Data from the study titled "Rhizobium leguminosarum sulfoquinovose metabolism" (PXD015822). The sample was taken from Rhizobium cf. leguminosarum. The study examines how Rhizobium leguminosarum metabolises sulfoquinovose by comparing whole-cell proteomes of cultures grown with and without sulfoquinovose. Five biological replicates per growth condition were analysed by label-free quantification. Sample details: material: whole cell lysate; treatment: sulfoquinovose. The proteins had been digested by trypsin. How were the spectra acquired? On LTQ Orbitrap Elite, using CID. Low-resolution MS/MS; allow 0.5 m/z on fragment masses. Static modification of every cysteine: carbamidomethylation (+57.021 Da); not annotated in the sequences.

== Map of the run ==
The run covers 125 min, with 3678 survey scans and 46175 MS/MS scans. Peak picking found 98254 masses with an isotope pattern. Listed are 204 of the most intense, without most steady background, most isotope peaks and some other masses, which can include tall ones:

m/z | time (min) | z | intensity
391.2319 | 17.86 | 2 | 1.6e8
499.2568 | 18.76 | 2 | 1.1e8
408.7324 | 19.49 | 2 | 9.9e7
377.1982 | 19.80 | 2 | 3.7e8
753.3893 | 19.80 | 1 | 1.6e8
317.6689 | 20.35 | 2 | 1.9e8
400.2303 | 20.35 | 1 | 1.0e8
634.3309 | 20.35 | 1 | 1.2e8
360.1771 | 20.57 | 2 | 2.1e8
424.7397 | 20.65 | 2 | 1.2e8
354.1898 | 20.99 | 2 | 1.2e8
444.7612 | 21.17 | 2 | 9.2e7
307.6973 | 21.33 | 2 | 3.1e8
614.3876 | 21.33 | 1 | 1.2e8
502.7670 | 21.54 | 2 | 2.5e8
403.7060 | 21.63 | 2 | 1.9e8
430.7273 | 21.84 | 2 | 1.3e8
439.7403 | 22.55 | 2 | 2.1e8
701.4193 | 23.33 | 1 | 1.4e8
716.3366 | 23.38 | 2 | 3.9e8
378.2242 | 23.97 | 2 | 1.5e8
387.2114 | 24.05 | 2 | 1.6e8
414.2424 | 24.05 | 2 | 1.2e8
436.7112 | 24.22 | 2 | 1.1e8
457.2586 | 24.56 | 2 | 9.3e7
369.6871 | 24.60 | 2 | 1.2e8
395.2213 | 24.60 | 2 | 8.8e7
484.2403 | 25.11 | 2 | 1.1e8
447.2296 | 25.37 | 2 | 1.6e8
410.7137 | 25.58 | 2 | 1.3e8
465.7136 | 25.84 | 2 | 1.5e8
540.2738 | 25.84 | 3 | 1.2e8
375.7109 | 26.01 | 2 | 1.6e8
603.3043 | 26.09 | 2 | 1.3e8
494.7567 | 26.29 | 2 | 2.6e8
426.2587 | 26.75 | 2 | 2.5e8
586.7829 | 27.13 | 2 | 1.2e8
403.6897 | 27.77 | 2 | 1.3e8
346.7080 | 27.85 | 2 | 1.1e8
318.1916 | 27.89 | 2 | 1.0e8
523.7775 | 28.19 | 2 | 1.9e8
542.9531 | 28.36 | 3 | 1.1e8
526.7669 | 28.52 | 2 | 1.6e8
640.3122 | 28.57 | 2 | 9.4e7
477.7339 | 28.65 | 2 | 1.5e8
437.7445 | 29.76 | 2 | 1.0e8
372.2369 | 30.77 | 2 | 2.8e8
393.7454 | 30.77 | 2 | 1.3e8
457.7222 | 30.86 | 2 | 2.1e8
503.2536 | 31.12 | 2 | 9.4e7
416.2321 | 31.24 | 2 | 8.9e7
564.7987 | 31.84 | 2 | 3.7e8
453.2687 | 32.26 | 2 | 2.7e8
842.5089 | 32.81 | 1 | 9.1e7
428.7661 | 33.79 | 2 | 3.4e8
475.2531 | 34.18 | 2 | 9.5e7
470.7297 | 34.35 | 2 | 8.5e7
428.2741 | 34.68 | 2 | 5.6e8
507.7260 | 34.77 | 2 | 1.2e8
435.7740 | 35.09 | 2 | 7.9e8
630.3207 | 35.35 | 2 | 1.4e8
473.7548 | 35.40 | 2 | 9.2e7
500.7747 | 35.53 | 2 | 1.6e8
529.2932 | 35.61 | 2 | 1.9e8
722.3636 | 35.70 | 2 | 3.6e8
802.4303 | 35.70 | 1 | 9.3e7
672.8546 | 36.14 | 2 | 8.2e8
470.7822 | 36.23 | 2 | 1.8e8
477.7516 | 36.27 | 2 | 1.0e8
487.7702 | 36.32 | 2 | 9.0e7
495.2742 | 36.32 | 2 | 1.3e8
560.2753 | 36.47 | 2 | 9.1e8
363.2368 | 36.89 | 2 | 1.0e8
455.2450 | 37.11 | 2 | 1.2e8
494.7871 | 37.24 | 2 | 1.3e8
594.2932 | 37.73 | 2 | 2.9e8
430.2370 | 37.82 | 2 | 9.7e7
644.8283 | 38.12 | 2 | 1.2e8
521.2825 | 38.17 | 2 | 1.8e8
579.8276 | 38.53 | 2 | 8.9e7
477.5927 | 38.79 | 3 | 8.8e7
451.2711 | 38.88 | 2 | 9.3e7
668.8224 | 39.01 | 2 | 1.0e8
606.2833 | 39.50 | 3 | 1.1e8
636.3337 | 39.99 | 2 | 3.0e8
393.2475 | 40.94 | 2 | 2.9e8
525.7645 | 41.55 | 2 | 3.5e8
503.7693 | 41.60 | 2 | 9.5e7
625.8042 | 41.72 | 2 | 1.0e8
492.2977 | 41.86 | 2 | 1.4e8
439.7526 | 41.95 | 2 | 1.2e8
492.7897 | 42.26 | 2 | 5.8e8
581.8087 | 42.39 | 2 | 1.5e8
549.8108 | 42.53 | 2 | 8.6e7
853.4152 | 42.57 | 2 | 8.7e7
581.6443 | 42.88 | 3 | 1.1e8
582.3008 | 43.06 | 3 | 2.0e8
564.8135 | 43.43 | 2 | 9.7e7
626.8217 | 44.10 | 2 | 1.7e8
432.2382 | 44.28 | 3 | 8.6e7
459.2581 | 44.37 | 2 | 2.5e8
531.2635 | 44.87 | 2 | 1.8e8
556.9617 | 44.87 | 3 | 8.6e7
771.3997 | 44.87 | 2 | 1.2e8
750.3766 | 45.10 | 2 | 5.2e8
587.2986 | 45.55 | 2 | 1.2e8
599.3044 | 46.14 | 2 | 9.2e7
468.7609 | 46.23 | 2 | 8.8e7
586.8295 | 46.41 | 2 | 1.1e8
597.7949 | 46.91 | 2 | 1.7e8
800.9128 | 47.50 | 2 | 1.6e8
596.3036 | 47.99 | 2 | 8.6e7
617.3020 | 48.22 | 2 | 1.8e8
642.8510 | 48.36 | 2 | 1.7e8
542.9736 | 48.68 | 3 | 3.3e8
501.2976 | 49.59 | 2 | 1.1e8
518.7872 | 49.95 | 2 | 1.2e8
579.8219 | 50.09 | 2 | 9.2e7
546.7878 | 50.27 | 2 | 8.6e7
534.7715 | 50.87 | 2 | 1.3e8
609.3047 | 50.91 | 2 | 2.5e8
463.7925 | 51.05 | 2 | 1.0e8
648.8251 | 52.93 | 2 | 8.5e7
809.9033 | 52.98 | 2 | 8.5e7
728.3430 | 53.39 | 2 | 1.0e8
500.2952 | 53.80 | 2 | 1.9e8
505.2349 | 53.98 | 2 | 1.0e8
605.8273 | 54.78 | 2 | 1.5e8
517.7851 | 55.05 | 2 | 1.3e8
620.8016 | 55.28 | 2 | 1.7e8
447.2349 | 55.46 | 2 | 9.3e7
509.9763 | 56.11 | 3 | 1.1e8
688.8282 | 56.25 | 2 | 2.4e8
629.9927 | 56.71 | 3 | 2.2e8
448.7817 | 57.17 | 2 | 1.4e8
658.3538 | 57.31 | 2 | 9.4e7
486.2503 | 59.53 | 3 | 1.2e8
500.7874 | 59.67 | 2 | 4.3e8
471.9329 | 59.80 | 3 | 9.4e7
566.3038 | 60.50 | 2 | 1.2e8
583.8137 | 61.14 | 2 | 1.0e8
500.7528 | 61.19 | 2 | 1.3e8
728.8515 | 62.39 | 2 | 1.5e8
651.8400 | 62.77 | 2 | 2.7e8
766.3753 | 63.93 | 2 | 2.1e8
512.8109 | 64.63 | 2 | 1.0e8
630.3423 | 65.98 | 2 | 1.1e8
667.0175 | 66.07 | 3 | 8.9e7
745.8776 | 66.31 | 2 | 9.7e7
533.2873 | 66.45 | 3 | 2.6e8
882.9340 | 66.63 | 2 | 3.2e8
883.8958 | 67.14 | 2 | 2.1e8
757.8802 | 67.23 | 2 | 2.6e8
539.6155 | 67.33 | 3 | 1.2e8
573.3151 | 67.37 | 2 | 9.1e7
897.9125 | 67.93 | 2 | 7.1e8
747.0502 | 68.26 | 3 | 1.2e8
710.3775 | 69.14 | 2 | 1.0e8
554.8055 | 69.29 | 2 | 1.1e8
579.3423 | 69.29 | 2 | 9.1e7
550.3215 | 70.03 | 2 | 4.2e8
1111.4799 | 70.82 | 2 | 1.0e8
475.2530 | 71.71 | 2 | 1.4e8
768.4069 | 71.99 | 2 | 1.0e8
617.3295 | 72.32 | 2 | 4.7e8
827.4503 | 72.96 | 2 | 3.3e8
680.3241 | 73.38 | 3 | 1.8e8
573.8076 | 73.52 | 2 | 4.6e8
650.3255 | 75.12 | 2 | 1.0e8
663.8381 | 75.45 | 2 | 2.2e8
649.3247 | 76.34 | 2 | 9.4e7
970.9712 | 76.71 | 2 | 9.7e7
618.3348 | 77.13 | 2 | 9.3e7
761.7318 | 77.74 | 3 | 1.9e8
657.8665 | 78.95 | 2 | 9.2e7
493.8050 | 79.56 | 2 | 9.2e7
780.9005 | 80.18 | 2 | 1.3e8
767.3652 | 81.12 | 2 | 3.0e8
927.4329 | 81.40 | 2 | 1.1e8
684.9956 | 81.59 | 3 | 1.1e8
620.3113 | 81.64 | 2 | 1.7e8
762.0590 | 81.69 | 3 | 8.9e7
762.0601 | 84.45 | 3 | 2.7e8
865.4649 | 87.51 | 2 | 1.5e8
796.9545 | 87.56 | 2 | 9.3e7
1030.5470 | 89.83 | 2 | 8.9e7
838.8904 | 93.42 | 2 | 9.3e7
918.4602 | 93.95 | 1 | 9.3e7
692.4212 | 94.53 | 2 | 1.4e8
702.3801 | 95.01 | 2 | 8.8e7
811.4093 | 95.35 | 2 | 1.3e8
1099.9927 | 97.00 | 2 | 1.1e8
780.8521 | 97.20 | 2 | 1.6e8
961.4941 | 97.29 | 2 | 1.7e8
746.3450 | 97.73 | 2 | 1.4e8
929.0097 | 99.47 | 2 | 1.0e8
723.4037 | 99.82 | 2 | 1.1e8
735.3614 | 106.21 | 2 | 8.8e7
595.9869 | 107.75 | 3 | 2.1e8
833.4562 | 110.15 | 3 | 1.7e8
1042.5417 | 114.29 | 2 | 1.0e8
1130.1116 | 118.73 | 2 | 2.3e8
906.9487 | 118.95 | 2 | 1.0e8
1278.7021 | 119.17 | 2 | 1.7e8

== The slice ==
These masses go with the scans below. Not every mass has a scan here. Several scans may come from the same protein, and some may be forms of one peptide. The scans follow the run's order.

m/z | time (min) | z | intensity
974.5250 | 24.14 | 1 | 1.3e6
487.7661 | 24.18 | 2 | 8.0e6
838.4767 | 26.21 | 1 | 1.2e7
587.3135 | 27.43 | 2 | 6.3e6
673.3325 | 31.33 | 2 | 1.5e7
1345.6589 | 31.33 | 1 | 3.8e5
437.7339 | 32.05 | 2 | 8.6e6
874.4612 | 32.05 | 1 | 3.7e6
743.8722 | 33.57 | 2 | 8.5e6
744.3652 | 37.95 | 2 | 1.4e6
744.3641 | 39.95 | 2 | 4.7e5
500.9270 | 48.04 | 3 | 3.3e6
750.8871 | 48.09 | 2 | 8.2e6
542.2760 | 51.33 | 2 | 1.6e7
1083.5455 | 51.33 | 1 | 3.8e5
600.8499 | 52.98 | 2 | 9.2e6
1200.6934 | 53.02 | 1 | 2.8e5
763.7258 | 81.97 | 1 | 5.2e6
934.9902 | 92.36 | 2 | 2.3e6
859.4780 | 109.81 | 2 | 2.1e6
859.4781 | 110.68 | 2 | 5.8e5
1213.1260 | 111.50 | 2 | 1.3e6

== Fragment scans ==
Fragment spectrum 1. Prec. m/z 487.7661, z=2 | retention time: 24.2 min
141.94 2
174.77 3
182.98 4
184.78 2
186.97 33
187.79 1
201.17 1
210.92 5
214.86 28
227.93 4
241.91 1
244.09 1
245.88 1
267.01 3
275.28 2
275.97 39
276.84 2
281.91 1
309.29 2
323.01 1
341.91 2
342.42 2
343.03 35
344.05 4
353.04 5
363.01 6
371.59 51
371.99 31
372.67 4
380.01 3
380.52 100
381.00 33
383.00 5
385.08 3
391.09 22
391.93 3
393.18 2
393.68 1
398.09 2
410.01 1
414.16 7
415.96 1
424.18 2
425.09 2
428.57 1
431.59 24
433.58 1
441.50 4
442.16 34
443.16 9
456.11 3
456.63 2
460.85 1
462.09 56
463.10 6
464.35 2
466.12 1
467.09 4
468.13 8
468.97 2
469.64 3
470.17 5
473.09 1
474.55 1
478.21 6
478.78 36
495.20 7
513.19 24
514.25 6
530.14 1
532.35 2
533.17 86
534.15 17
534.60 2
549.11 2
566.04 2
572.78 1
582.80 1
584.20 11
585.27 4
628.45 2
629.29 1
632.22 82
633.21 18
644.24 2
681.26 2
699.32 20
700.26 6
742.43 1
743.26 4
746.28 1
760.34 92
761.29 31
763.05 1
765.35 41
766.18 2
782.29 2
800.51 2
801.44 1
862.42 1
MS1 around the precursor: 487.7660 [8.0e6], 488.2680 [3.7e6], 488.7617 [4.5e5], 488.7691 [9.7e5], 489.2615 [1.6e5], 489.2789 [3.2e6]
Labelled peaks: 275.97 (y(2) +TR); 391.09 (y(3) +D); 462.09 (y(4) +A); 533.17 (y(5) +A); 267.01 (y(5)²⁺); 632.22 (y(6) +V); 760.34 (y(7) +Q); 380.52 (y(7)²⁺); 214.86 (b(2) +TL); 343.03 (b(3) +Q); 442.16 (b(4) +V); 513.19 (b(5) +A); 584.20 (b(6) +A); 699.32 (b(7) +D); 743.26 (y(7)-NH3); 424.18 (b(4)-H2O); 495.20 (b(5)-H2O); 186.97 (a(2)); 414.16 (a(4)); 478.78 (p-H2O²⁺); 391.93 (y(3)+i); 443.16 (b(4)+i); 463.10 (y(4)+i); 514.25 (b(5)+i); 534.15 (y(5)+i); 585.27 (b(6)+i); 633.21 (y(6)+i); 700.26 (b(7)+i); 761.29 (y(7)+i)
Call: TLQVAADTR 99%
Protein: TolC family protein (HLI17_27485, A0A7Y2R9Q6, Rhizobium laguerreae)

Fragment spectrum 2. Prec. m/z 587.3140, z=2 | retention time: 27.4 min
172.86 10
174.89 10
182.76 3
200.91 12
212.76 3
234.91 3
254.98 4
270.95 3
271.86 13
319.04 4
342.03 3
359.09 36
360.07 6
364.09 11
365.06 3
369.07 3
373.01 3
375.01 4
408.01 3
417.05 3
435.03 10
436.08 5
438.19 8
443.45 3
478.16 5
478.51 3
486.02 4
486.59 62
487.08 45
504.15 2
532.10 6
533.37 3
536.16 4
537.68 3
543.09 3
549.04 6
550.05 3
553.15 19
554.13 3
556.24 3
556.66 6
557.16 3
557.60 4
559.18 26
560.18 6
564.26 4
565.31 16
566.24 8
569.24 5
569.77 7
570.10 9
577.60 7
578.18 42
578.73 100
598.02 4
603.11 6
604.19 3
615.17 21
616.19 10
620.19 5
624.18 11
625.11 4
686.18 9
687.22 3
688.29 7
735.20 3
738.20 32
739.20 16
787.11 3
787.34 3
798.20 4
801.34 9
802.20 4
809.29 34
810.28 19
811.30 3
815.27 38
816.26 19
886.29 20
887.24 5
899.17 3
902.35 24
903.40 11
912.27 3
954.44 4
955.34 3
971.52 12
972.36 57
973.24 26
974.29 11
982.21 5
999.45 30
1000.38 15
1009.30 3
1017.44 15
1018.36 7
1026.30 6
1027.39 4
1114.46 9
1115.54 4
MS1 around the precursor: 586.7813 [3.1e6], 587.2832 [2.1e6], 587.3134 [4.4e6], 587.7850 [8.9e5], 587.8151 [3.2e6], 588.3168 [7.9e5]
Labelled peaks: 174.89 (y(1) +R); 359.09 (y(3) +AL); 559.18 (y(5) +AE); 688.29 (y(6) +E); 801.34 (y(7) +I); 902.35 (y(8) +T); 1017.44 (y(9) +D); 373.01 (b(3) +RDT); 615.17 (b(5) +IE); 686.18 (b(6) +A); 815.27 (b(7) +E); 886.29 (b(8) +A); 999.45 (b(9) +L); 254.98 (b(2)-NH3); 798.20 (b(7)-NH3); 578.73 (p-H2O²⁺); 360.07 (y(3)+i); 560.18 (y(5)+i); 616.19 (b(5)+i); 687.22 (b(6)+i); 802.20 (y(7)+i); 816.26 (b(7)+i); 887.24 (b(8)+i); 903.40 (y(8)+i); 1018.36 (y(9)+i)
Call: RDTIEAEALR 99%
Protein: TolC family protein (HLI17_27485, A0A7Y2R9Q6, Rhizobium laguerreae)

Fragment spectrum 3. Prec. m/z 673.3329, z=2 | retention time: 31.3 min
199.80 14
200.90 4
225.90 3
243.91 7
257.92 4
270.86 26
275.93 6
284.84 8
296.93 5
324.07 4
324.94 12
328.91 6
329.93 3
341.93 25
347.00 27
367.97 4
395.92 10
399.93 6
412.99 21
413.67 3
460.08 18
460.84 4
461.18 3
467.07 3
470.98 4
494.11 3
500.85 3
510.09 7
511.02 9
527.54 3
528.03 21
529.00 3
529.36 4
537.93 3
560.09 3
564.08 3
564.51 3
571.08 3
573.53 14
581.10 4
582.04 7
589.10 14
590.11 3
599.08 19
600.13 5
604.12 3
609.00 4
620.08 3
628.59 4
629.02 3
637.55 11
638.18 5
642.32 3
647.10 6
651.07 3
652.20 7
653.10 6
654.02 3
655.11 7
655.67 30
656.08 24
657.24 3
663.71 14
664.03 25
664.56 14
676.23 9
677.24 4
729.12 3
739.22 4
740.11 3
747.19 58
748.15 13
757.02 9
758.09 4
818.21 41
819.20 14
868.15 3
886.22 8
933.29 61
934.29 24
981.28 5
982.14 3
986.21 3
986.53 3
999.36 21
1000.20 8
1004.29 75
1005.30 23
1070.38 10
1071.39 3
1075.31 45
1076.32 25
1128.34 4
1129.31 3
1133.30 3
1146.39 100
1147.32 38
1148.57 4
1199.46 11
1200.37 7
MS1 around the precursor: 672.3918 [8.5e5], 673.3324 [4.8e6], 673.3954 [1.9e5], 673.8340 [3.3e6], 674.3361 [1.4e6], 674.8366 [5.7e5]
Labelled peaks: 275.93 (y(2) +EK); 347.00 (y(3) +A); 460.08 (y(4) +L); 589.10 (y(5) +E); 676.23 (y(6) +S); 747.19 (y(7) +A); 818.21 (y(8) +A); 933.29 (y(9) +D); 467.07 (y(9)²⁺); 1004.29 (y(10) +A); 1075.31 (y(11) +A); 1146.39 (y(12) +A); 573.53 (y(12)²⁺); 637.55 (y(13)²⁺ +Q); 199.80 (b(2) +AQ); 270.86 (b(3) +A); 341.93 (b(4) +A); 412.99 (b(5) +A); 528.03 (b(6) +D); 599.08 (b(7) +A); 757.02 (b(9) +AS); 886.22 (b(10) +E); 999.36 (b(11) +L); 1070.38 (b(12) +A); 1199.46 (b(13) +E); 257.92 (y(2)-H2O); 986.21 (y(10)-H2O); 1128.34 (y(12)-H2O); 324.07 (b(4)-H2O); 324.94 (b(4)-NH3); 395.92 (b(5)-NH3); 510.09 (b(6)-H2O); 511.02 (b(6)-NH3); 581.10 (b(7)-H2O); 582.04 (b(7)-NH3); 652.20 (b(8)-H2O); 739.22 (b(9)-H2O); 868.15 (b(10)-H2O); 981.28 (b(11)-H2O); 664.03 (p-H2O²⁺); 529.00 (b(6)+i); 590.11 (y(5)+i); 600.13 (b(7)+i); 677.24 (y(6)+i); 748.15 (y(7)+i); 758.09 (b(9)+i); 819.20 (y(8)+i); 934.29 (y(9)+i); 982.14 (b(11)-H2O+i); 1000.20 (b(11)+i); 1005.30 (y(10)+i); 1071.39 (b(12)+i); 1076.32 (y(11)+i); 1147.32 (y(12)+i); 1200.37 (b(13)+i)
Call: AQAAADAASELAEK 99%
Protein: TolC family protein (HLI17_27485, A0A7Y2R9Q6, Rhizobium laguerreae)

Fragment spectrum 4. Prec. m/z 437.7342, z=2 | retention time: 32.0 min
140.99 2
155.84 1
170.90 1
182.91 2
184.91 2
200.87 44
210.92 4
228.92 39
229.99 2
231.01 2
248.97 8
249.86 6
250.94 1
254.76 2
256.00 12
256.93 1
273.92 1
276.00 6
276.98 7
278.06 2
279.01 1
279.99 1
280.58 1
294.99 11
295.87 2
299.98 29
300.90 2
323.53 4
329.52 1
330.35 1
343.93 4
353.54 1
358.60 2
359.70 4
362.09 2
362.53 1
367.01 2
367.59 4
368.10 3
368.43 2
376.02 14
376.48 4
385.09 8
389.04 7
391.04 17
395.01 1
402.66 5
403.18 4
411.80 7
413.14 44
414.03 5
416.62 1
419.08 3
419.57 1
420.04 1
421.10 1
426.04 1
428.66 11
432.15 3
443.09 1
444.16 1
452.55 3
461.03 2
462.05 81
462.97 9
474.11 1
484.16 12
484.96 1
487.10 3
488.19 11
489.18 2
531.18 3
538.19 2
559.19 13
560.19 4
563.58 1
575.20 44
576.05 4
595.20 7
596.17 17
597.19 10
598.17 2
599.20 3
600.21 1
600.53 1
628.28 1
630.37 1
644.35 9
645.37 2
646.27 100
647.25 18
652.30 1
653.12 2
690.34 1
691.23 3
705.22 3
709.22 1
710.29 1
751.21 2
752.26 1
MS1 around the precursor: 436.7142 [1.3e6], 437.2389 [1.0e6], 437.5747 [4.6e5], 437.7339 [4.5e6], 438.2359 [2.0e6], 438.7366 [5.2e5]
Labelled peaks: 276.00 (y(2) +TR); 391.04 (y(3) +D); 462.05 (y(4) +A); 575.20 (y(5) +I); 646.27 (y(6) +A); 323.53 (y(6)²⁺); 228.92 (b(2) +DI); 299.98 (b(3) +A); 413.14 (b(4) +I); 484.16 (b(5) +A); 599.20 (b(6) +D); 210.92 (b(2)-H2O); 200.87 (a(2)); 385.09 (a(4)); 428.66 (p-H2O²⁺); 414.03 (b(4)+i); 462.97 (y(4)+i); 484.96 (b(5)+i); 576.05 (y(5)+i); 600.21 (b(6)+i); 647.25 (y(6)+i)
Call: DIAIADTR 98%
Protein: TolC family protein (HLI17_27485, A0A7Y2R9Q6, Rhizobium laguerreae)

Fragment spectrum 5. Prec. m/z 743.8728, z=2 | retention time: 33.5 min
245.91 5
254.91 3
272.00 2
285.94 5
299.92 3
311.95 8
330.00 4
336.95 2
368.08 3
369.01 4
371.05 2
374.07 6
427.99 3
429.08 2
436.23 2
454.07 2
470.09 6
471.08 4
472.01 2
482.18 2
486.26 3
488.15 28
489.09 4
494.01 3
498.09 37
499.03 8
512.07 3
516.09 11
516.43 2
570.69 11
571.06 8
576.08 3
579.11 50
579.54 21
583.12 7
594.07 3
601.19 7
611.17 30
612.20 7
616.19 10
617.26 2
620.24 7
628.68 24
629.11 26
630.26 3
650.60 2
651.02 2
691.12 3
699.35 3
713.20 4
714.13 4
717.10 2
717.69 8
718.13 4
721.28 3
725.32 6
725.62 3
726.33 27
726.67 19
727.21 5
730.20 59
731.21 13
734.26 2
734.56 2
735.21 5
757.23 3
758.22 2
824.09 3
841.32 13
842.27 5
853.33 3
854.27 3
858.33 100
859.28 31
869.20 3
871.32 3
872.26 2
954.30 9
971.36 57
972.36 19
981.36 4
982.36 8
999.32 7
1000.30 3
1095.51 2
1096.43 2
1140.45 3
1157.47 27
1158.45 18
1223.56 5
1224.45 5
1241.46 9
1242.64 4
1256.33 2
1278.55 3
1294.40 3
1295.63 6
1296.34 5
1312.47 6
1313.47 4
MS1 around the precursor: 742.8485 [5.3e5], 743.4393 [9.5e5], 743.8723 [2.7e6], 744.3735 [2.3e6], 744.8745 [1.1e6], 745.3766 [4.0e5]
Labelled peaks: 374.07 (y(3) +QAR); 488.15 (y(4) +N); 616.19 (y(5) +Q); 730.20 (y(6) +N); 858.33 (y(7) +Q); 971.36 (y(8) +I); 1157.47 (y(9) +W); 579.11 (y(9)²⁺); 628.68 (y(10)²⁺ +V); 330.00 (b(3) +ETV); 516.09 (b(4) +W); 757.23 (b(6) +IQ); 871.32 (b(7) +N); 999.32 (b(8) +Q); 1241.46 (b(10) +NQ); 1312.47 (b(11) +A); 470.09 (y(4)-H2O); 713.20 (y(6)-NH3); 841.32 (y(7)-NH3); 954.30 (y(8)-NH3); 1140.45 (y(9)-NH3); 311.95 (b(3)-H2O); 498.09 (b(4)-H2O); 611.17 (b(5)-H2O); 853.33 (b(7)-H2O); 981.36 (b(8)-H2O); 982.36 (b(8)-NH3); 1096.43 (b(9)-NH3); 1223.56 (b(10)-H2O); 1224.45 (b(10)-NH3); 1294.40 (b(11)-H2O); 601.19 (a(5)); 489.09 (y(4)+i); 499.03 (b(4)-H2O+i); 617.26 (y(5)+i); 731.21 (y(6)+i); 842.27 (y(7)-NH3+i); 859.28 (y(7)+i); 972.36 (y(8)+i); 1000.30 (b(8)+i); 1158.45 (y(9)+i); 1242.64 (b(10)+i); 1313.47 (b(11)+i)
Call: ETVWIQNQNQAR 99%
Protein: TolC family protein (HLI17_27485, A0A7Y2R9Q6, Rhizobium laguerreae)

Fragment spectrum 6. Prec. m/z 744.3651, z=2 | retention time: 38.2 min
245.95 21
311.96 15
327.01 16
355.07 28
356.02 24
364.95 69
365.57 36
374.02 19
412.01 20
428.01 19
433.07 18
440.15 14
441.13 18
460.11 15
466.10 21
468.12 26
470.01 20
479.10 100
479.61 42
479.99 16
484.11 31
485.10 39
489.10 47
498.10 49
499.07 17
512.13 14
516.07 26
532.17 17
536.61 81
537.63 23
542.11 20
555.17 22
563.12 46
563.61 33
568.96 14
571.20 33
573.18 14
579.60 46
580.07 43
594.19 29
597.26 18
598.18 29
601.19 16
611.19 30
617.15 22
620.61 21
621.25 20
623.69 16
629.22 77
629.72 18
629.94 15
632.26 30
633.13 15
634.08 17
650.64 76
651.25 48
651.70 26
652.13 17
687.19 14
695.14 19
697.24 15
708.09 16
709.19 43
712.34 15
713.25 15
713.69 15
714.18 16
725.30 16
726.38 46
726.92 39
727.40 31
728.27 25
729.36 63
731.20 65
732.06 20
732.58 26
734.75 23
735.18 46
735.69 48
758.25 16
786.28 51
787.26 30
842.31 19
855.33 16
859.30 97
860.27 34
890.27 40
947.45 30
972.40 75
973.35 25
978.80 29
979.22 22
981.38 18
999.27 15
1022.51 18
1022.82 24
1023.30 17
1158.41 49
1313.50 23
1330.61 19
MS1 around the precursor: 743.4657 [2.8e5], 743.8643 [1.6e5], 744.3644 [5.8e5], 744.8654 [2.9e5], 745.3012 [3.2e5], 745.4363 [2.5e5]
Against scan 5, this peptide measures about 0.98 Da heavier. The peaks in common include scan 5's b(4), y(3) and y(9)²⁺.
Labelled peaks: 245.95 (y(2) +AR); 374.02 (y(3) +Q); 489.10 (y(4) +N[+0.9840]); 617.15 (y(5) +Q); 731.20 (y(6) +N); 859.30 (y(7) +Q); 972.40 (y(8) +I); 1158.41 (y(9) +W); 579.60 (y(9)²⁺); 516.07 (b(4)); 629.22 (b(5) +I); 1313.50 (b(11)); 714.18 (y(6)-NH3); 842.31 (y(7)-NH3); 311.96 (b(3)-H2O); 498.10 (b(4)-H2O); 611.19 (b(5)-H2O); 981.38 (b(8)-H2O); 601.19 (a(5)); 735.18 (p-H2O²⁺); 499.07 (b(4)-H2O+i); 732.06 (y(6)+i); 860.27 (y(7)+i); 973.35 (y(8)+i)
Call: ETVWIQNQN[+0.9840]QAR 90% / ETVWIQNQNQ[+0.9840]AR 5%
Protein: TolC family protein (HLI17_27485, A0A7Y2R9Q6, Rhizobium laguerreae)

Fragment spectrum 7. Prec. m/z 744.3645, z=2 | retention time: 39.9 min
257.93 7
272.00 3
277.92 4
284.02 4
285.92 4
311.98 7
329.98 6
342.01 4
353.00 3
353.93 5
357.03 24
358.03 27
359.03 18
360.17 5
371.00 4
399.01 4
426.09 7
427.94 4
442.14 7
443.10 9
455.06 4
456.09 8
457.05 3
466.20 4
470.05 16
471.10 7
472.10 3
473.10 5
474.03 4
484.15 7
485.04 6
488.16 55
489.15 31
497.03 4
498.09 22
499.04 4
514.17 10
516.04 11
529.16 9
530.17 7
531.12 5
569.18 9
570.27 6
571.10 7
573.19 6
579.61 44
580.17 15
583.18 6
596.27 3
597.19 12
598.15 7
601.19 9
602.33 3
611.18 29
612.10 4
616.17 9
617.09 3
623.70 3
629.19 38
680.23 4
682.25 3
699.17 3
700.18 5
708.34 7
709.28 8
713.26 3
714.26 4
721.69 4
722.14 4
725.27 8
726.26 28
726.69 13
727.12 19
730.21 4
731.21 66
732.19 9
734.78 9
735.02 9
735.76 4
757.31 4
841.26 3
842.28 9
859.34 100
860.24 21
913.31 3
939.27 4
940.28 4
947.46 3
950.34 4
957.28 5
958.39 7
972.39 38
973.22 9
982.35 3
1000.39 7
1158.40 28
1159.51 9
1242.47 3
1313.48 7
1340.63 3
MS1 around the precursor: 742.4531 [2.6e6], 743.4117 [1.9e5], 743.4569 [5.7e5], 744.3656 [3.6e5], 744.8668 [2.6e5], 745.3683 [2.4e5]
The same precursor as scan 6, but 2 min later. A modification may sit on another residue here, which would move the fragments between the two sites. Recurring here: that scan's b(4), b(5), b(11), y(6), y(7), y(8), y(9) and y(9)²⁺.
Labelled peaks: 488.16 (y(4)); 616.17 (y(5) +Q); 731.21 (y(6) +N[+0.9840]); 859.34 (y(7) +Q); 972.39 (y(8) +I); 1158.40 (y(9) +W); 579.61 (y(9)²⁺); 329.98 (b(3) +ETV); 516.04 (b(4) +W); 629.19 (b(5) +I); 757.31 (b(6) +Q); 1000.39 (b(8) +N[+0.9840]Q); 1242.47 (b(10) +NQ); 1313.48 (b(11) +A); 357.03 (y(3)-NH3); 470.05 (y(4)-H2O); 713.26 (y(6)-H2O); 714.26 (y(6)-NH3); 841.26 (y(7)-H2O); 842.28 (y(7)-NH3); 1340.63 (y(11)-H2O); 311.98 (b(3)-H2O); 498.09 (b(4)-H2O); 611.18 (b(5)-H2O); 982.35 (b(8)-H2O); 601.19 (a(5)); 499.04 (b(4)-H2O+i); 612.10 (b(5)-H2O+i); 617.09 (y(5)+i); 732.19 (y(6)+i); 860.24 (y(7)+i); 973.22 (y(8)+i); 1159.51 (y(9)+i)
Call: ETVWIQN[+0.9840]QNQAR 85% / ETVWIQNQ[+0.9840]NQAR 10%
Protein: TolC family protein (HLI17_27485, A0A7Y2R9Q6, Rhizobium laguerreae)

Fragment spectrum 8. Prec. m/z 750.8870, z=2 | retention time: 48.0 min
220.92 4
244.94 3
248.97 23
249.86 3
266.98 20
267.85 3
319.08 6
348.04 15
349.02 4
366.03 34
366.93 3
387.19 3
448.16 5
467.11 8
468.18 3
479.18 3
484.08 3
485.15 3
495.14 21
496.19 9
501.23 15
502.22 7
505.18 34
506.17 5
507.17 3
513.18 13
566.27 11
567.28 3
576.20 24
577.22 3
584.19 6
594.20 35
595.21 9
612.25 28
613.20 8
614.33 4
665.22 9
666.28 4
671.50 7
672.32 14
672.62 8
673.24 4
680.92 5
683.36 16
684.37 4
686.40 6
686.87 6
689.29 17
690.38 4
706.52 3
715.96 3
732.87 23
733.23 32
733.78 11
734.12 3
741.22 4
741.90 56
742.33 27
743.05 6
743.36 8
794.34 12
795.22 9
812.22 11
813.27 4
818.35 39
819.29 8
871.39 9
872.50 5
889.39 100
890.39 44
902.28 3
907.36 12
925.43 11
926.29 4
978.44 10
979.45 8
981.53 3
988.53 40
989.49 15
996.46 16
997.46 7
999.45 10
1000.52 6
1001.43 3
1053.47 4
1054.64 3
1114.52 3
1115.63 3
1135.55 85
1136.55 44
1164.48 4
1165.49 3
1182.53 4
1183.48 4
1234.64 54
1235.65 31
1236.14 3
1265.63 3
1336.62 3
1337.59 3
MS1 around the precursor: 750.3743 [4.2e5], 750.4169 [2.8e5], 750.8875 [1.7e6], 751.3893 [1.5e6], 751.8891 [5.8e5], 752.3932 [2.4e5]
Labelled peaks: 319.08 (y(3) +TAK); 448.16 (y(4) +E); 505.18 (y(5) +G); 576.20 (y(6) +A); 689.29 (y(7) +L); 818.35 (y(8) +E); 889.39 (y(9) +A); 988.53 (y(10) +V); 1135.55 (y(11) +F); 1234.64 (y(12) +V); 686.40 (y(13)²⁺ +H); 266.98 (b(2) +EH); 366.03 (b(3) +V); 513.18 (b(4) +F); 612.25 (b(5) +V); 683.36 (b(6) +A); 812.22 (b(7) +E); 925.43 (b(8) +L); 996.46 (b(9) +A); 1053.47 (b(10) +G); 1182.53 (b(11) +E); 672.32 (y(7)-NH3); 871.39 (y(9)-H2O); 248.97 (b(2)-H2O); 348.04 (b(3)-H2O); 495.14 (b(4)-H2O); 594.20 (b(5)-H2O); 665.22 (b(6)-H2O); 794.34 (b(7)-H2O); 907.36 (b(8)-H2O); 978.44 (b(9)-H2O); 1164.48 (b(11)-H2O); 1265.63 (b(12)-H2O); 1336.62 (b(13)-H2O); 485.15 (a(4)); 584.19 (a(5)); 741.90 (p-H2O²⁺); 366.93 (b(3)+i); 496.19 (b(4)-H2O+i); 506.17 (y(5)+i); 577.22 (y(6)+i); 595.21 (b(5)-H2O+i); 613.20 (b(5)+i); 684.37 (b(6)+i); 690.38 (y(7)+i); 813.27 (b(7)+i); 819.29 (y(8)+i); 872.50 (y(9)-H2O+i); 890.39 (y(9)+i); 926.29 (b(8)+i); 989.49 (y(10)+i); 997.46 (b(9)+i); 1054.64 (b(10)+i); 1136.55 (y(11)+i); 1165.49 (b(11)-H2O+i); 1183.48 (b(11)+i); 1235.65 (y(12)+i); 1337.59 (b(13)-H2O+i)
Call: EHVFVAELAGETAK 99%
Protein: a variant or close relative of TolC family protein (HLI17_27485, A0A7Y2R9Q6, Rhizobium laguerreae)

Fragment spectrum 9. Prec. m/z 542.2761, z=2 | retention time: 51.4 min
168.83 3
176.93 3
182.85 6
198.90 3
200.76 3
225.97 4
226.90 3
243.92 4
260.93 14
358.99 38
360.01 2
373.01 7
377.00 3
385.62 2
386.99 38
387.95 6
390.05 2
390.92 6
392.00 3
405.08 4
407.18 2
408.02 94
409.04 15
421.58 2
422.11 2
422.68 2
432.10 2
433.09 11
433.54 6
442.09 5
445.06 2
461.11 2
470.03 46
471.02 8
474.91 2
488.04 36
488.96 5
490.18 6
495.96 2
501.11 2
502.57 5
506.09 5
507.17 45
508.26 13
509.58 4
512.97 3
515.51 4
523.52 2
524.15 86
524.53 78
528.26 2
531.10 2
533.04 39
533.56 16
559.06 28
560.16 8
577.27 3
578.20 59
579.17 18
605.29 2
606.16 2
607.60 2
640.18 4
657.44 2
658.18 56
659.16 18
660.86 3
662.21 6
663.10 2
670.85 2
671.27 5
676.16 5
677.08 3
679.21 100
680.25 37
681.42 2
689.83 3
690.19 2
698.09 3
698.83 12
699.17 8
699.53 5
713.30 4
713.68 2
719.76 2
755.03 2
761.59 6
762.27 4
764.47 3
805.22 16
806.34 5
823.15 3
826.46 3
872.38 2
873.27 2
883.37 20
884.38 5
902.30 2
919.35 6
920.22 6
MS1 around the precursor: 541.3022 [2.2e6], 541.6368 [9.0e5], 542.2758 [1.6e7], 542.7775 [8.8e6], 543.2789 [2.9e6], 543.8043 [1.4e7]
Labelled peaks: 260.93 (y(2) +NK); 408.02 (y(3) +F); 507.17 (y(4) +V); 578.20 (y(5) +A); 679.21 (y(6) +T); 883.37 (y(8) +GF); 405.08 (b(4)); 506.09 (b(5) +T); 577.27 (b(6) +A); 676.16 (b(7) +V); 490.18 (y(4)-NH3); 662.21 (y(6)-NH3); 433.09 (y(8)-H2O²⁺); 182.85 (b(2)-H2O); 386.99 (b(4)-H2O); 488.04 (b(5)-H2O); 559.06 (b(6)-H2O); 658.18 (b(7)-H2O); 805.22 (b(8)-H2O); 919.35 (b(9)-H2O); 377.00 (a(4)); 533.04 (p-H2O²⁺); 387.95 (b(4)-H2O+i); 409.04 (y(3)+i); 488.96 (b(5)-H2O+i); 508.26 (y(4)+i); 560.16 (b(6)-H2O+i); 579.17 (y(5)+i); 659.16 (b(7)-H2O+i); 663.10 (y(6)-NH3+i); 677.08 (b(7)+i); 680.25 (y(6)+i); 806.34 (b(8)-H2O+i); 884.38 (y(8)+i)
Call: EAGFTAVFNK 99%
Protein: TolC family protein (HLI17_27485, A0A7Y2R9Q6, Rhizobium laguerreae)

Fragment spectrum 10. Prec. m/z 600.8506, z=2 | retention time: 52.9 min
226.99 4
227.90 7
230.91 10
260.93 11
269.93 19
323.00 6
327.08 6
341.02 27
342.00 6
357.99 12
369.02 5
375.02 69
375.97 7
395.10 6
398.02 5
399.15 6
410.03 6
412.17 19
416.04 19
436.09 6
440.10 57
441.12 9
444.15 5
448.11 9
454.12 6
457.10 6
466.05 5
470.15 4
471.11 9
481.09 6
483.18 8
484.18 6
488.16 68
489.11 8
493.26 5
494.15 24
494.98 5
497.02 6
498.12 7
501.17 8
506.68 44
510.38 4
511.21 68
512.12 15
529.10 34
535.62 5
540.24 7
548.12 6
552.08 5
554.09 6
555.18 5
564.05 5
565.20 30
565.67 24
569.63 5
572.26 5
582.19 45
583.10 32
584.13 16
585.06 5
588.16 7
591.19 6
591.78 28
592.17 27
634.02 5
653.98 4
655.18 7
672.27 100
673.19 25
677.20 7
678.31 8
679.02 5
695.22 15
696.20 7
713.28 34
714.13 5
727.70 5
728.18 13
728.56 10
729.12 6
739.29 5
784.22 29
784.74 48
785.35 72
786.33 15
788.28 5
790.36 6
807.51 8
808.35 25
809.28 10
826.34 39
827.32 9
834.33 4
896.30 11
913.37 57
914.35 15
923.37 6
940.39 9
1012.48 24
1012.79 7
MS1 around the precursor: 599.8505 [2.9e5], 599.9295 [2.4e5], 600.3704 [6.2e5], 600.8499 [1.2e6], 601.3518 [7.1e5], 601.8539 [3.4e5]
Labelled peaks: 260.93 (y(2) +NK); 375.02 (y(3) +N); 488.16 (y(4) +L); 672.27 (y(6) +AL); 785.35 (y(7) +I); 913.37 (y(8) +Q); 1012.48 (y(9) +V); 506.68 (y(9)²⁺); 416.04 (b(4)); 529.10 (b(5) +I); 713.28 (b(7) +AL); 826.34 (b(8) +L); 940.39 (b(9) +N); 357.99 (y(3)-NH3); 470.15 (y(4)-H2O); 471.11 (y(4)-NH3); 269.93 (b(3)-H2O); 398.02 (b(4)-H2O); 399.15 (b(4)-NH3); 511.21 (b(5)-H2O); 582.19 (b(6)-H2O); 695.22 (b(7)-H2O); 808.35 (b(8)-H2O); 923.37 (b(9)-NH3); 501.17 (a(5)); 572.26 (a(6)); 591.78 (p-H2O²⁺); 375.97 (y(3)+i); 489.11 (y(4)+i); 673.19 (y(6)+i); 714.13 (b(7)+i); 786.33 (y(7)+i); 809.28 (b(8)-H2O+i); 827.32 (b(8)+i); 914.35 (y(8)+i)
Call: TSVQIALLNNK 99%
Protein: TolC family protein (HLI17_27485, A0A7Y2R9Q6, Rhizobium laguerreae)

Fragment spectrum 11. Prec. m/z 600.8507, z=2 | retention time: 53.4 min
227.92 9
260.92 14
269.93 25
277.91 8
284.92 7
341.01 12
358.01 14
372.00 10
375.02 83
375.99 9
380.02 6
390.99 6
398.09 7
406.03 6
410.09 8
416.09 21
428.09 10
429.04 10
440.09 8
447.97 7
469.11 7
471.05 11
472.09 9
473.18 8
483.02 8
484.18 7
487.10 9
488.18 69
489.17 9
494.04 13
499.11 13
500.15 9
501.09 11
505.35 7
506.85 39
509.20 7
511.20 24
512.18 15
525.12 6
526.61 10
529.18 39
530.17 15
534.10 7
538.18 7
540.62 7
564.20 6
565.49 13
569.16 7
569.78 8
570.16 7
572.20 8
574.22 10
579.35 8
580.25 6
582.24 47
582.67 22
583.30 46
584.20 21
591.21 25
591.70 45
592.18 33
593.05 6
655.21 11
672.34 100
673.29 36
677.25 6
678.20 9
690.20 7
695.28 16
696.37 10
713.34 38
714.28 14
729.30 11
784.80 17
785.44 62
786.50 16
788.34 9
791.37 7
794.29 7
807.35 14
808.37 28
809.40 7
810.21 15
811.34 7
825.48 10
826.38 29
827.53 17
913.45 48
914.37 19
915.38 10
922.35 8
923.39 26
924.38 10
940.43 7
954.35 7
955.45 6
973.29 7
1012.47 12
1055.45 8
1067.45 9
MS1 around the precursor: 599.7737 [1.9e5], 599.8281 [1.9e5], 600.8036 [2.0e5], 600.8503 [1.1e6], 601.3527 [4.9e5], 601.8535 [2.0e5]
The same precursor as scan 10. Recurring here: that scan's y(2), y(3), y(4), y(6), y(7), y(8), y(9) and y(9)²⁺.
Labelled peaks: 260.92 (y(2) +NK); 375.02 (y(3) +N); 488.18 (y(4) +L); 672.34 (y(6) +AL); 785.44 (y(7) +I); 913.45 (y(8) +Q); 1012.47 (y(9) +V); 506.85 (y(9)²⁺); 416.09 (b(4)); 529.18 (b(5) +I); 713.34 (b(7) +AL); 826.38 (b(8) +L); 940.43 (b(9) +N); 398.09 (b(4)-H2O); 511.20 (b(5)-H2O); 582.24 (b(6)-H2O); 695.28 (b(7)-H2O); 808.37 (b(8)-H2O); 922.35 (b(9)-H2O); 923.39 (b(9)-NH3); 572.20 (a(6)); 591.70 (p-H2O²⁺); 375.99 (y(3)+i); 489.17 (y(4)+i); 530.17 (b(5)+i); 673.29 (y(6)+i); 714.28 (b(7)+i); 786.50 (y(7)+i); 827.53 (b(8)+i); 914.37 (y(8)+i); 924.38 (b(9)-NH3+i)
Call: TSVQIALLNNK 99%
Protein: TolC family protein (HLI17_27485, A0A7Y2R9Q6, Rhizobium laguerreae)

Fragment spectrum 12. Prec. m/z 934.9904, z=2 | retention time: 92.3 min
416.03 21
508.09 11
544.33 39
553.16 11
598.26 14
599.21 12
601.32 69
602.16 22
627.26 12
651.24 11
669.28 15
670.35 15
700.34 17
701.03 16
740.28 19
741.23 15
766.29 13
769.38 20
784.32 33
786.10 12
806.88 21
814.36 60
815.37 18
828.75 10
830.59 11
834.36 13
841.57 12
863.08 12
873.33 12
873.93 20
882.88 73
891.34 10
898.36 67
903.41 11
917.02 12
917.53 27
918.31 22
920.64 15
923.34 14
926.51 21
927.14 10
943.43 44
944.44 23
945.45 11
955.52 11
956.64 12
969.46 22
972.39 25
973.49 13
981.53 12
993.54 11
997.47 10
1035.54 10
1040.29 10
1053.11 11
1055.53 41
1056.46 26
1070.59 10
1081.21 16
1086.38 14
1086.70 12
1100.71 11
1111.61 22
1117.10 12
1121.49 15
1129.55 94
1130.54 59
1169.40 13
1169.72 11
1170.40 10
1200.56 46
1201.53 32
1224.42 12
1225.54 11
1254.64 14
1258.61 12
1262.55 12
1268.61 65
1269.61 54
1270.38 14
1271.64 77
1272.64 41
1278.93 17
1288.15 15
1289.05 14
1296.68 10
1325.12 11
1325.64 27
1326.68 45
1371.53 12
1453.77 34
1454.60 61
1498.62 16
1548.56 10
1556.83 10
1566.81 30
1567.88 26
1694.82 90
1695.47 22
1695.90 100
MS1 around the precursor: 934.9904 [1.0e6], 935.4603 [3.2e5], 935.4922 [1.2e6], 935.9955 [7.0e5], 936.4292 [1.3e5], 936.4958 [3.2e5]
Labelled peaks: 544.33 (y(4)); 601.32 (y(5) +G); 700.34 (y(6) +V); 814.36 (y(7) +N); 943.43 (y(8) +E); 1129.55 (y(9) +W); 1200.56 (y(10) +A); 1271.64 (y(11) +A); 1498.62 (y(14) +GAV); 598.26 (b(6)); 669.28 (b(7) +A); 1055.53 (b(10) +AWE); 1268.61 (b(12) +NV); 1325.64 (b(13) +G); 1453.77 (b(14) +Q); 1566.81 (b(15) +L); 1694.82 (b(16) +Q); 1254.64 (y(11)-NH3); 651.24 (b(7)-H2O); 602.16 (y(5)+i); 815.37 (y(7)+i); 944.44 (y(8)+i); 1056.46 (b(10)+i); 1130.54 (y(9)+i); 1201.53 (y(10)+i); 1269.61 (b(12)+i); 1272.64 (y(11)+i); 1567.88 (b(15)+i)
Call: AWIGAVAAWENVGQLQR 99%
Protein: TolC family protein (HLI17_27485, A0A7Y2R9Q6, Rhizobium laguerreae)

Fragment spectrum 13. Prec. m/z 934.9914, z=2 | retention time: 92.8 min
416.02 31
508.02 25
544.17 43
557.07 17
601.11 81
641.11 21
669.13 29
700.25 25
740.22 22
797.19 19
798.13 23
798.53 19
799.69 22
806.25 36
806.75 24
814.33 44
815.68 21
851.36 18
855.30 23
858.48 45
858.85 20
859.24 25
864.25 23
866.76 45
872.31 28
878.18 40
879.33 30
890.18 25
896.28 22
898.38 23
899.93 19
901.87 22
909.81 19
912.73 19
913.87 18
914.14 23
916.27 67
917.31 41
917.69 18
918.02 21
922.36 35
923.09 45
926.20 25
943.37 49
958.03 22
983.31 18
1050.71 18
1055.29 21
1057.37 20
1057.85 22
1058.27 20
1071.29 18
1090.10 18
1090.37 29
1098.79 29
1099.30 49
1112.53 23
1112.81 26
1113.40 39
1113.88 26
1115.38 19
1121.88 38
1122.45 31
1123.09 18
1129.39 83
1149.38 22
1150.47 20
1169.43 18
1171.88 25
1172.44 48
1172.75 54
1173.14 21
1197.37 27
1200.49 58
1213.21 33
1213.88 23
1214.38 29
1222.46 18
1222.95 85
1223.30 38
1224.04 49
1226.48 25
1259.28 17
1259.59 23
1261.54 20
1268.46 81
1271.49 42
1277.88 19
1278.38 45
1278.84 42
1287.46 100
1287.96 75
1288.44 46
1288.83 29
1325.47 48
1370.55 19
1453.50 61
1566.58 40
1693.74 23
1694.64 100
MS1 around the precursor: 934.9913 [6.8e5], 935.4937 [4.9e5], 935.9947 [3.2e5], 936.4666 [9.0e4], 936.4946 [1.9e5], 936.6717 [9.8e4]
The same precursor as scan 12. The peaks in common include scan 12's y(4), y(5), y(6), y(7), y(8), y(9), y(10) and y(11).
Labelled peaks: 416.02 (y(3) +LQR); 544.17 (y(4) +Q); 601.11 (y(5) +G); 700.25 (y(6) +V); 814.33 (y(7) +N); 943.37 (y(8) +E); 1129.39 (y(9) +W); 1200.49 (y(10) +A); 1271.49 (y(11) +A); 1370.55 (y(12) +V); 806.25 (y(15)²⁺ +IGA); 669.13 (b(7)); 740.22 (b(8) +A); 1055.29 (b(10) +WE); 1169.43 (b(11) +N); 1268.46 (b(12) +V); 1325.47 (b(13) +G); 1453.50 (b(14) +Q); 1566.58 (b(15) +L); 1694.64 (b(16) +Q)
Call: AWIGAVAAWENVGQLQR 99%
Protein: TolC family protein (HLI17_27485, A0A7Y2R9Q6, Rhizobium laguerreae)

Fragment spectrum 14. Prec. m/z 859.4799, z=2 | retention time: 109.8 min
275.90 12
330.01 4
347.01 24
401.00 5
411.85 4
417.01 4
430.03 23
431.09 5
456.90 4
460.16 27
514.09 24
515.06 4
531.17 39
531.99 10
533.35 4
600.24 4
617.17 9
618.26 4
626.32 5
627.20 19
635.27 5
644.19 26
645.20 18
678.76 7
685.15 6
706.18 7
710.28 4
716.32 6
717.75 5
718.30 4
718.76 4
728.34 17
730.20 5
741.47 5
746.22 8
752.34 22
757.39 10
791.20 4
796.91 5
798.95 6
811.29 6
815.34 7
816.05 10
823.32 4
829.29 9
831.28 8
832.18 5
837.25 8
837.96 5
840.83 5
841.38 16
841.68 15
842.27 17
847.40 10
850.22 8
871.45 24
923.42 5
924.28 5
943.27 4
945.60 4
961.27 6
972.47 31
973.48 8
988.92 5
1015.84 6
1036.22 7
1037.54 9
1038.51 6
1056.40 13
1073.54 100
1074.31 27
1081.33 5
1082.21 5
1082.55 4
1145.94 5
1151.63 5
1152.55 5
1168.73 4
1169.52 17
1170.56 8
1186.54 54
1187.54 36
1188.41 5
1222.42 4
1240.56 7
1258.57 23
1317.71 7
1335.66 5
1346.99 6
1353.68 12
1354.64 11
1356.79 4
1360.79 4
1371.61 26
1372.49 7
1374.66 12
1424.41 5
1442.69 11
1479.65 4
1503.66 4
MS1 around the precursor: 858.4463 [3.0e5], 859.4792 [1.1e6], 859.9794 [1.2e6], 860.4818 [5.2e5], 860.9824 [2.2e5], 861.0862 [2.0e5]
Labelled peaks: 275.90 (y(2) +TR); 347.01 (y(3) +A); 460.16 (y(4) +L); 531.17 (y(5) +A); 644.19 (y(6) +L); 757.39 (y(7) +I); 871.45 (y(8) +N); 972.47 (y(9) +T); 1073.54 (y(10) +T); 1186.54 (y(11) +I); 1317.71 (y(12) +M); 1374.66 (y(13) +G); 1503.66 (y(14) +E); 752.34 (y(14)²⁺); 401.00 (b(4)); 645.20 (b(6) +MI); 746.22 (b(7) +T); 847.40 (b(8) +T); 961.27 (b(9) +N); 1258.57 (b(12) +ILA); 1371.61 (b(13) +L); 1442.69 (b(14) +A); 330.01 (y(3)-NH3); 626.32 (y(6)-H2O); 514.09 (b(5)-H2O); 627.20 (b(6)-H2O); 728.34 (b(7)-H2O); 829.29 (b(8)-H2O); 943.27 (b(9)-H2O); 1056.40 (b(10)-H2O); 1240.56 (b(12)-H2O); 1353.68 (b(13)-H2O); 617.17 (a(6)); 718.30 (a(7)); 1169.52 (b(11)-H2O or y(11)-NH3); 515.06 (b(5)-H2O+i); 531.99 (y(5)+i); 973.48 (y(9)+i); 1372.49 (b(13)+i)
Call: TIEGMITTNILALATR 99%
Protein: TolC family protein (HLI17_27485, A0A7Y2R9Q6, Rhizobium laguerreae)

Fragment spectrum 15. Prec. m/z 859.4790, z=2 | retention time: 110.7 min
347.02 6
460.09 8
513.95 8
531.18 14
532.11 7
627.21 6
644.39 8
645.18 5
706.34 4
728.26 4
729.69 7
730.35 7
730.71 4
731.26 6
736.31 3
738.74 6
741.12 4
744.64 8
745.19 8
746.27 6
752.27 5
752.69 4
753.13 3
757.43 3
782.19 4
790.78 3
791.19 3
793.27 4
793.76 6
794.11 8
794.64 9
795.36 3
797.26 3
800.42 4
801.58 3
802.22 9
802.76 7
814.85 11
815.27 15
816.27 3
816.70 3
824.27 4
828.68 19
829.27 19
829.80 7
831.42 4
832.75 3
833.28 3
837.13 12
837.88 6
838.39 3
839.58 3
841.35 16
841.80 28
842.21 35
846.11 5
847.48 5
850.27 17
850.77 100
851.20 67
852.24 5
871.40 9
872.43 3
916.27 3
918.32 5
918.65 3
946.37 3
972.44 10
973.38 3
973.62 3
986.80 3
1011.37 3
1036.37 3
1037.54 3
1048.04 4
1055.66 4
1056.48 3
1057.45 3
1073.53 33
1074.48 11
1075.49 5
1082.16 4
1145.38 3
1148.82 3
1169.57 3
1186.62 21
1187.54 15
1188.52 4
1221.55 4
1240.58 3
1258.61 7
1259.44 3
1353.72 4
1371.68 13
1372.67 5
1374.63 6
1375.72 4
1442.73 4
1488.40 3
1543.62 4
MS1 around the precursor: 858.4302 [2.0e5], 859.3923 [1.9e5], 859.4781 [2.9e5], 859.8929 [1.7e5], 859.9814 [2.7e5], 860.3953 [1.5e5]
Same precursor as scan 14. Recurring here: that scan's y(5), y(6), y(7), y(8), y(9), y(10), y(11) and y(13).
Labelled peaks: 347.02 (y(3) +ATR); 531.18 (y(5) +AL); 644.39 (y(6) +L); 757.43 (y(7) +I); 871.40 (y(8) +N); 972.44 (y(9) +T); 1073.53 (y(10) +T); 1186.62 (y(11) +I); 1374.63 (y(13) +GM); 847.48 (b(8)); 1074.48 (b(10) +NI); 1258.61 (b(12) +LA); 1371.68 (b(13) +L); 1442.73 (b(14) +A); 728.26 (b(7)-H2O); 829.27 (b(8)-H2O); 1240.58 (b(12)-H2O); 1353.72 (b(13)-H2O); 850.77 (p-H2O²⁺); 851.20 (p-NH3²⁺); 872.43 (y(8)+i); 973.38 (y(9)+i); 1075.49 (b(10)+i); 1259.44 (b(12)+i); 1372.67 (b(13)+i); 1375.72 (y(13)+i)
Call: TIEGMITTNILALATR 99%
Protein: TolC family protein (HLI17_27485, A0A7Y2R9Q6, Rhizobium laguerreae)

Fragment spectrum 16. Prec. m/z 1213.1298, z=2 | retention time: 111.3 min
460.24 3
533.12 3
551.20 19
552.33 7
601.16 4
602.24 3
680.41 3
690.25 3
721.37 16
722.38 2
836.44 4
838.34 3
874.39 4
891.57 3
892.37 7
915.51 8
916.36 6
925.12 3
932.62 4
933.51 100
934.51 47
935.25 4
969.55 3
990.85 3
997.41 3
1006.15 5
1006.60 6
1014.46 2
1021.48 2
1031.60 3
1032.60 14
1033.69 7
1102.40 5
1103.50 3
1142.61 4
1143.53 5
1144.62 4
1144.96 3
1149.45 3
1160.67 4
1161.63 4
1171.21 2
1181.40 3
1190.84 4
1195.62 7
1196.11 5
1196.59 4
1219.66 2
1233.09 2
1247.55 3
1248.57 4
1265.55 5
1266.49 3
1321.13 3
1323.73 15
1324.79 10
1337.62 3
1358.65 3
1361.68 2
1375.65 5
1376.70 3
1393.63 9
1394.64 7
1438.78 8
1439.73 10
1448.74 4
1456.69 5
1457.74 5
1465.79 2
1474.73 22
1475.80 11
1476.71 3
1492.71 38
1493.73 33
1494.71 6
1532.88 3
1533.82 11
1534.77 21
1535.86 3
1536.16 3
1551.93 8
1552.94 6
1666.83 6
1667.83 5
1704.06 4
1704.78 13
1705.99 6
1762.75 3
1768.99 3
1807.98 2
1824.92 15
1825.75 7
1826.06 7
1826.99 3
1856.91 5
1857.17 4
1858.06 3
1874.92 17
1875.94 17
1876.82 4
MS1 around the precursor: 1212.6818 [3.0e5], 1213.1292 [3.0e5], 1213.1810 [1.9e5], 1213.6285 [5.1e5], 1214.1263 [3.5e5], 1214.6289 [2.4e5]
Labelled peaks: 551.20 (y(5)); 721.37 (y(7) +GL); 836.44 (y(8) +D); 933.51 (y(9) +P); 1032.60 (y(10) +V); 1160.67 (y(11) +Q); 1323.73 (y(12) +Y); 1438.78 (y(13) +D); 1551.93 (y(14) +L); 1666.83 (y(15) +D); 1824.92 (y(17) +GT); 874.39 (b(8)); 1265.55 (b(11) +LDY); 1393.63 (b(12) +Q); 1492.71 (b(13) +V); 1704.78 (b(15) +PD); 1874.92 (b(17) +GL); 915.51 (y(9)-H2O); 1142.61 (y(11)-H2O); 1533.82 (y(14)-H2O); 1534.77 (y(14)-NH3); 1807.98 (y(17)-NH3); 969.55 (b(9)-H2O); 1247.55 (b(11)-H2O); 1375.65 (b(12)-H2O); 1474.73 (b(13)-H2O); 1856.91 (b(17)-H2O); 552.33 (y(5)+i); 722.38 (y(7)+i); 916.36 (y(9)-H2O+i); 934.51 (y(9)+i); 1033.69 (y(10)+i); 1161.63 (y(11)+i); 1266.49 (b(11)+i); 1324.79 (y(12)+i); 1394.64 (b(12)+i); 1475.80 (b(13)-H2O+i); 1493.73 (b(13)+i); 1535.86 (y(14)-NH3+i); 1552.94 (y(14)+i); 1667.83 (y(15)+i); 1825.75 (y(17)+i); 1875.94 (b(17)+i)
Call: LMGLWGTDLDYQVPDGLPPLPK 99%
Protein: TolC family protein (HLI17_27485, A0A7Y2R9Q6, Rhizobium laguerreae) (or a close relative)

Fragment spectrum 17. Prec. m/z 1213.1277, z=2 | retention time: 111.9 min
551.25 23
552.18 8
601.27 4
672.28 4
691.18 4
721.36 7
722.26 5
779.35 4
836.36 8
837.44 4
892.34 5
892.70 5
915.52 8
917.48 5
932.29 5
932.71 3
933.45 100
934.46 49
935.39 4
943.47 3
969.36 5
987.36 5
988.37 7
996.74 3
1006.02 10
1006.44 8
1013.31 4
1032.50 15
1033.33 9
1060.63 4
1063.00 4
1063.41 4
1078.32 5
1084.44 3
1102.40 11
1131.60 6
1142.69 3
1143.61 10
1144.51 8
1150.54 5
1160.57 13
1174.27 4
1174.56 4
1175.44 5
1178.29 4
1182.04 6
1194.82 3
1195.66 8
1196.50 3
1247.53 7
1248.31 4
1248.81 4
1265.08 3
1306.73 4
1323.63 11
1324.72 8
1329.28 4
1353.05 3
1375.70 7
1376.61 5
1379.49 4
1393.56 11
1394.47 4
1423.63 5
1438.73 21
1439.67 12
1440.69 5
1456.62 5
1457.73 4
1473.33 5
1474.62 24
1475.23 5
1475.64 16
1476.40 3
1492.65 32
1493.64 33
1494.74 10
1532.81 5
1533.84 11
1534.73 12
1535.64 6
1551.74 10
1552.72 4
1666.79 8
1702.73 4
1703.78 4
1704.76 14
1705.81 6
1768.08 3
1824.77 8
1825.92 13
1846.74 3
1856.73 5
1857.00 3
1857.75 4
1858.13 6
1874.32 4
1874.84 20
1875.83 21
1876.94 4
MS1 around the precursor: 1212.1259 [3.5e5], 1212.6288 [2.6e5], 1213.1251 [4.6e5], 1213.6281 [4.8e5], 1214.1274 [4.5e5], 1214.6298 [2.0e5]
The same precursor as scan 16. Shared peaks include that scan's y(9), y(10), y(11), y(12), y(13), y(14), y(15) and y(17).
Labelled peaks: 551.25 (y(5)); 721.36 (y(7) +GL); 836.36 (y(8) +D); 933.45 (y(9) +P); 1032.50 (y(10) +V); 1160.57 (y(11) +Q); 1323.63 (y(12) +Y); 1438.73 (y(13) +D); 1551.74 (y(14) +L); 1666.79 (y(15) +D); 1824.77 (y(17) +GT); 1006.02 (y(18)²⁺ +W); 601.27 (b(5)); 987.36 (b(9)); 1102.40 (b(10) +D); 1393.56 (b(12) +YQ); 1492.65 (b(13) +V); 1704.76 (b(15) +PD); 1874.84 (b(17) +GL); 915.52 (y(9)-H2O); 1143.61 (y(11)-NH3); 1533.84 (y(14)-H2O); 1534.73 (y(14)-NH3); 969.36 (b(9)-H2O); 1084.44 (b(10)-H2O); 1247.53 (b(11)-H2O); 1474.62 (b(13)-H2O); 1856.73 (b(17)-H2O); 552.18 (y(5)+i); 837.44 (y(8)+i); 934.46 (y(9)+i); 1033.33 (y(10)+i); 1144.51 (y(11)-NH3+i); 1324.72 (y(12)+i); 1394.47 (b(12)+i); 1439.67 (y(13)+i); 1493.64 (b(13)+i); 1535.64 (y(14)-NH3+i); 1552.72 (y(14)+i); 1705.81 (b(15)+i); 1875.83 (b(17)+i)
Call: LMGLWGTDLDYQVPDGLPPLPK 99%
Protein: TolC family protein (HLI17_27485, A0A7Y2R9Q6, Rhizobium laguerreae) (or a close relative)

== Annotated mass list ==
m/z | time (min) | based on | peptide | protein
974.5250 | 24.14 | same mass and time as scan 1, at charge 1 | TLQVAADTR | TolC family protein (A0A7Y2R9Q6)
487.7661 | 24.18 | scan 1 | TLQVAADTR | TolC family protein (A0A7Y2R9Q6)
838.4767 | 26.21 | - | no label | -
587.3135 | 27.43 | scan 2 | RDTIEAEALR | TolC family protein (A0A7Y2R9Q6)
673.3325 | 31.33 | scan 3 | AQAAADAASELAEK | TolC family protein (A0A7Y2R9Q6)
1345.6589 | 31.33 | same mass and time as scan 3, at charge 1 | AQAAADAASELAEK | TolC family protein (A0A7Y2R9Q6)
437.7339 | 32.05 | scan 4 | DIAIADTR | TolC family protein (A0A7Y2R9Q6)
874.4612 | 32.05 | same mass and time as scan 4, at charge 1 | DIAIADTR | TolC family protein (A0A7Y2R9Q6)
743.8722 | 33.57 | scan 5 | ETVWIQNQNQAR | TolC family protein (A0A7Y2R9Q6)
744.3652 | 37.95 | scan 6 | ETVWIQNQN[+0.9840]QAR (site uncertain) | TolC family protein (A0A7Y2R9Q6)
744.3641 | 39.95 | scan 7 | ETVWIQN[+0.9840]QNQAR (site uncertain) | TolC family protein (A0A7Y2R9Q6)
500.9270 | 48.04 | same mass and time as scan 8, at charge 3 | EHVFVAELAGETAK | a variant or close relative of TolC family protein (A0A7Y2R9Q6)
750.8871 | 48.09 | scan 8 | EHVFVAELAGETAK | a variant or close relative of TolC family protein (A0A7Y2R9Q6)
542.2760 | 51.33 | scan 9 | EAGFTAVFNK | TolC family protein (A0A7Y2R9Q6)
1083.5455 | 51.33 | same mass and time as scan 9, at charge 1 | EAGFTAVFNK | TolC family protein (A0A7Y2R9Q6)
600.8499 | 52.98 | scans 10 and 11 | TSVQIALLNNK | TolC family protein (A0A7Y2R9Q6)
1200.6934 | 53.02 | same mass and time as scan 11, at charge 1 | TSVQIALLNNK | TolC family protein (A0A7Y2R9Q6)
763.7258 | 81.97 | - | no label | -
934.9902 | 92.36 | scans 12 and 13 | AWIGAVAAWENVGQLQR | TolC family protein (A0A7Y2R9Q6)
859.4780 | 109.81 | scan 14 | TIEGMITTNILALATR | TolC family protein (A0A7Y2R9Q6)
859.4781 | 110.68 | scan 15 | TIEGMITTNILALATR | TolC family protein (A0A7Y2R9Q6)
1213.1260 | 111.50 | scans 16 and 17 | LMGLWGTDLDYQVPDGLPPLPK | TolC family protein (A0A7Y2R9Q6) (or a close relative)

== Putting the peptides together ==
- Scans 1, 2, 3, 4, 5, 6, 7, 8, 9, 10, 11, 12, 13, 14, 15, 16 and 17: 11 peptides of TolC family protein (HLI17_27485, A0A7Y2R9Q6, Rhizobium laguerreae) or of its close relatives.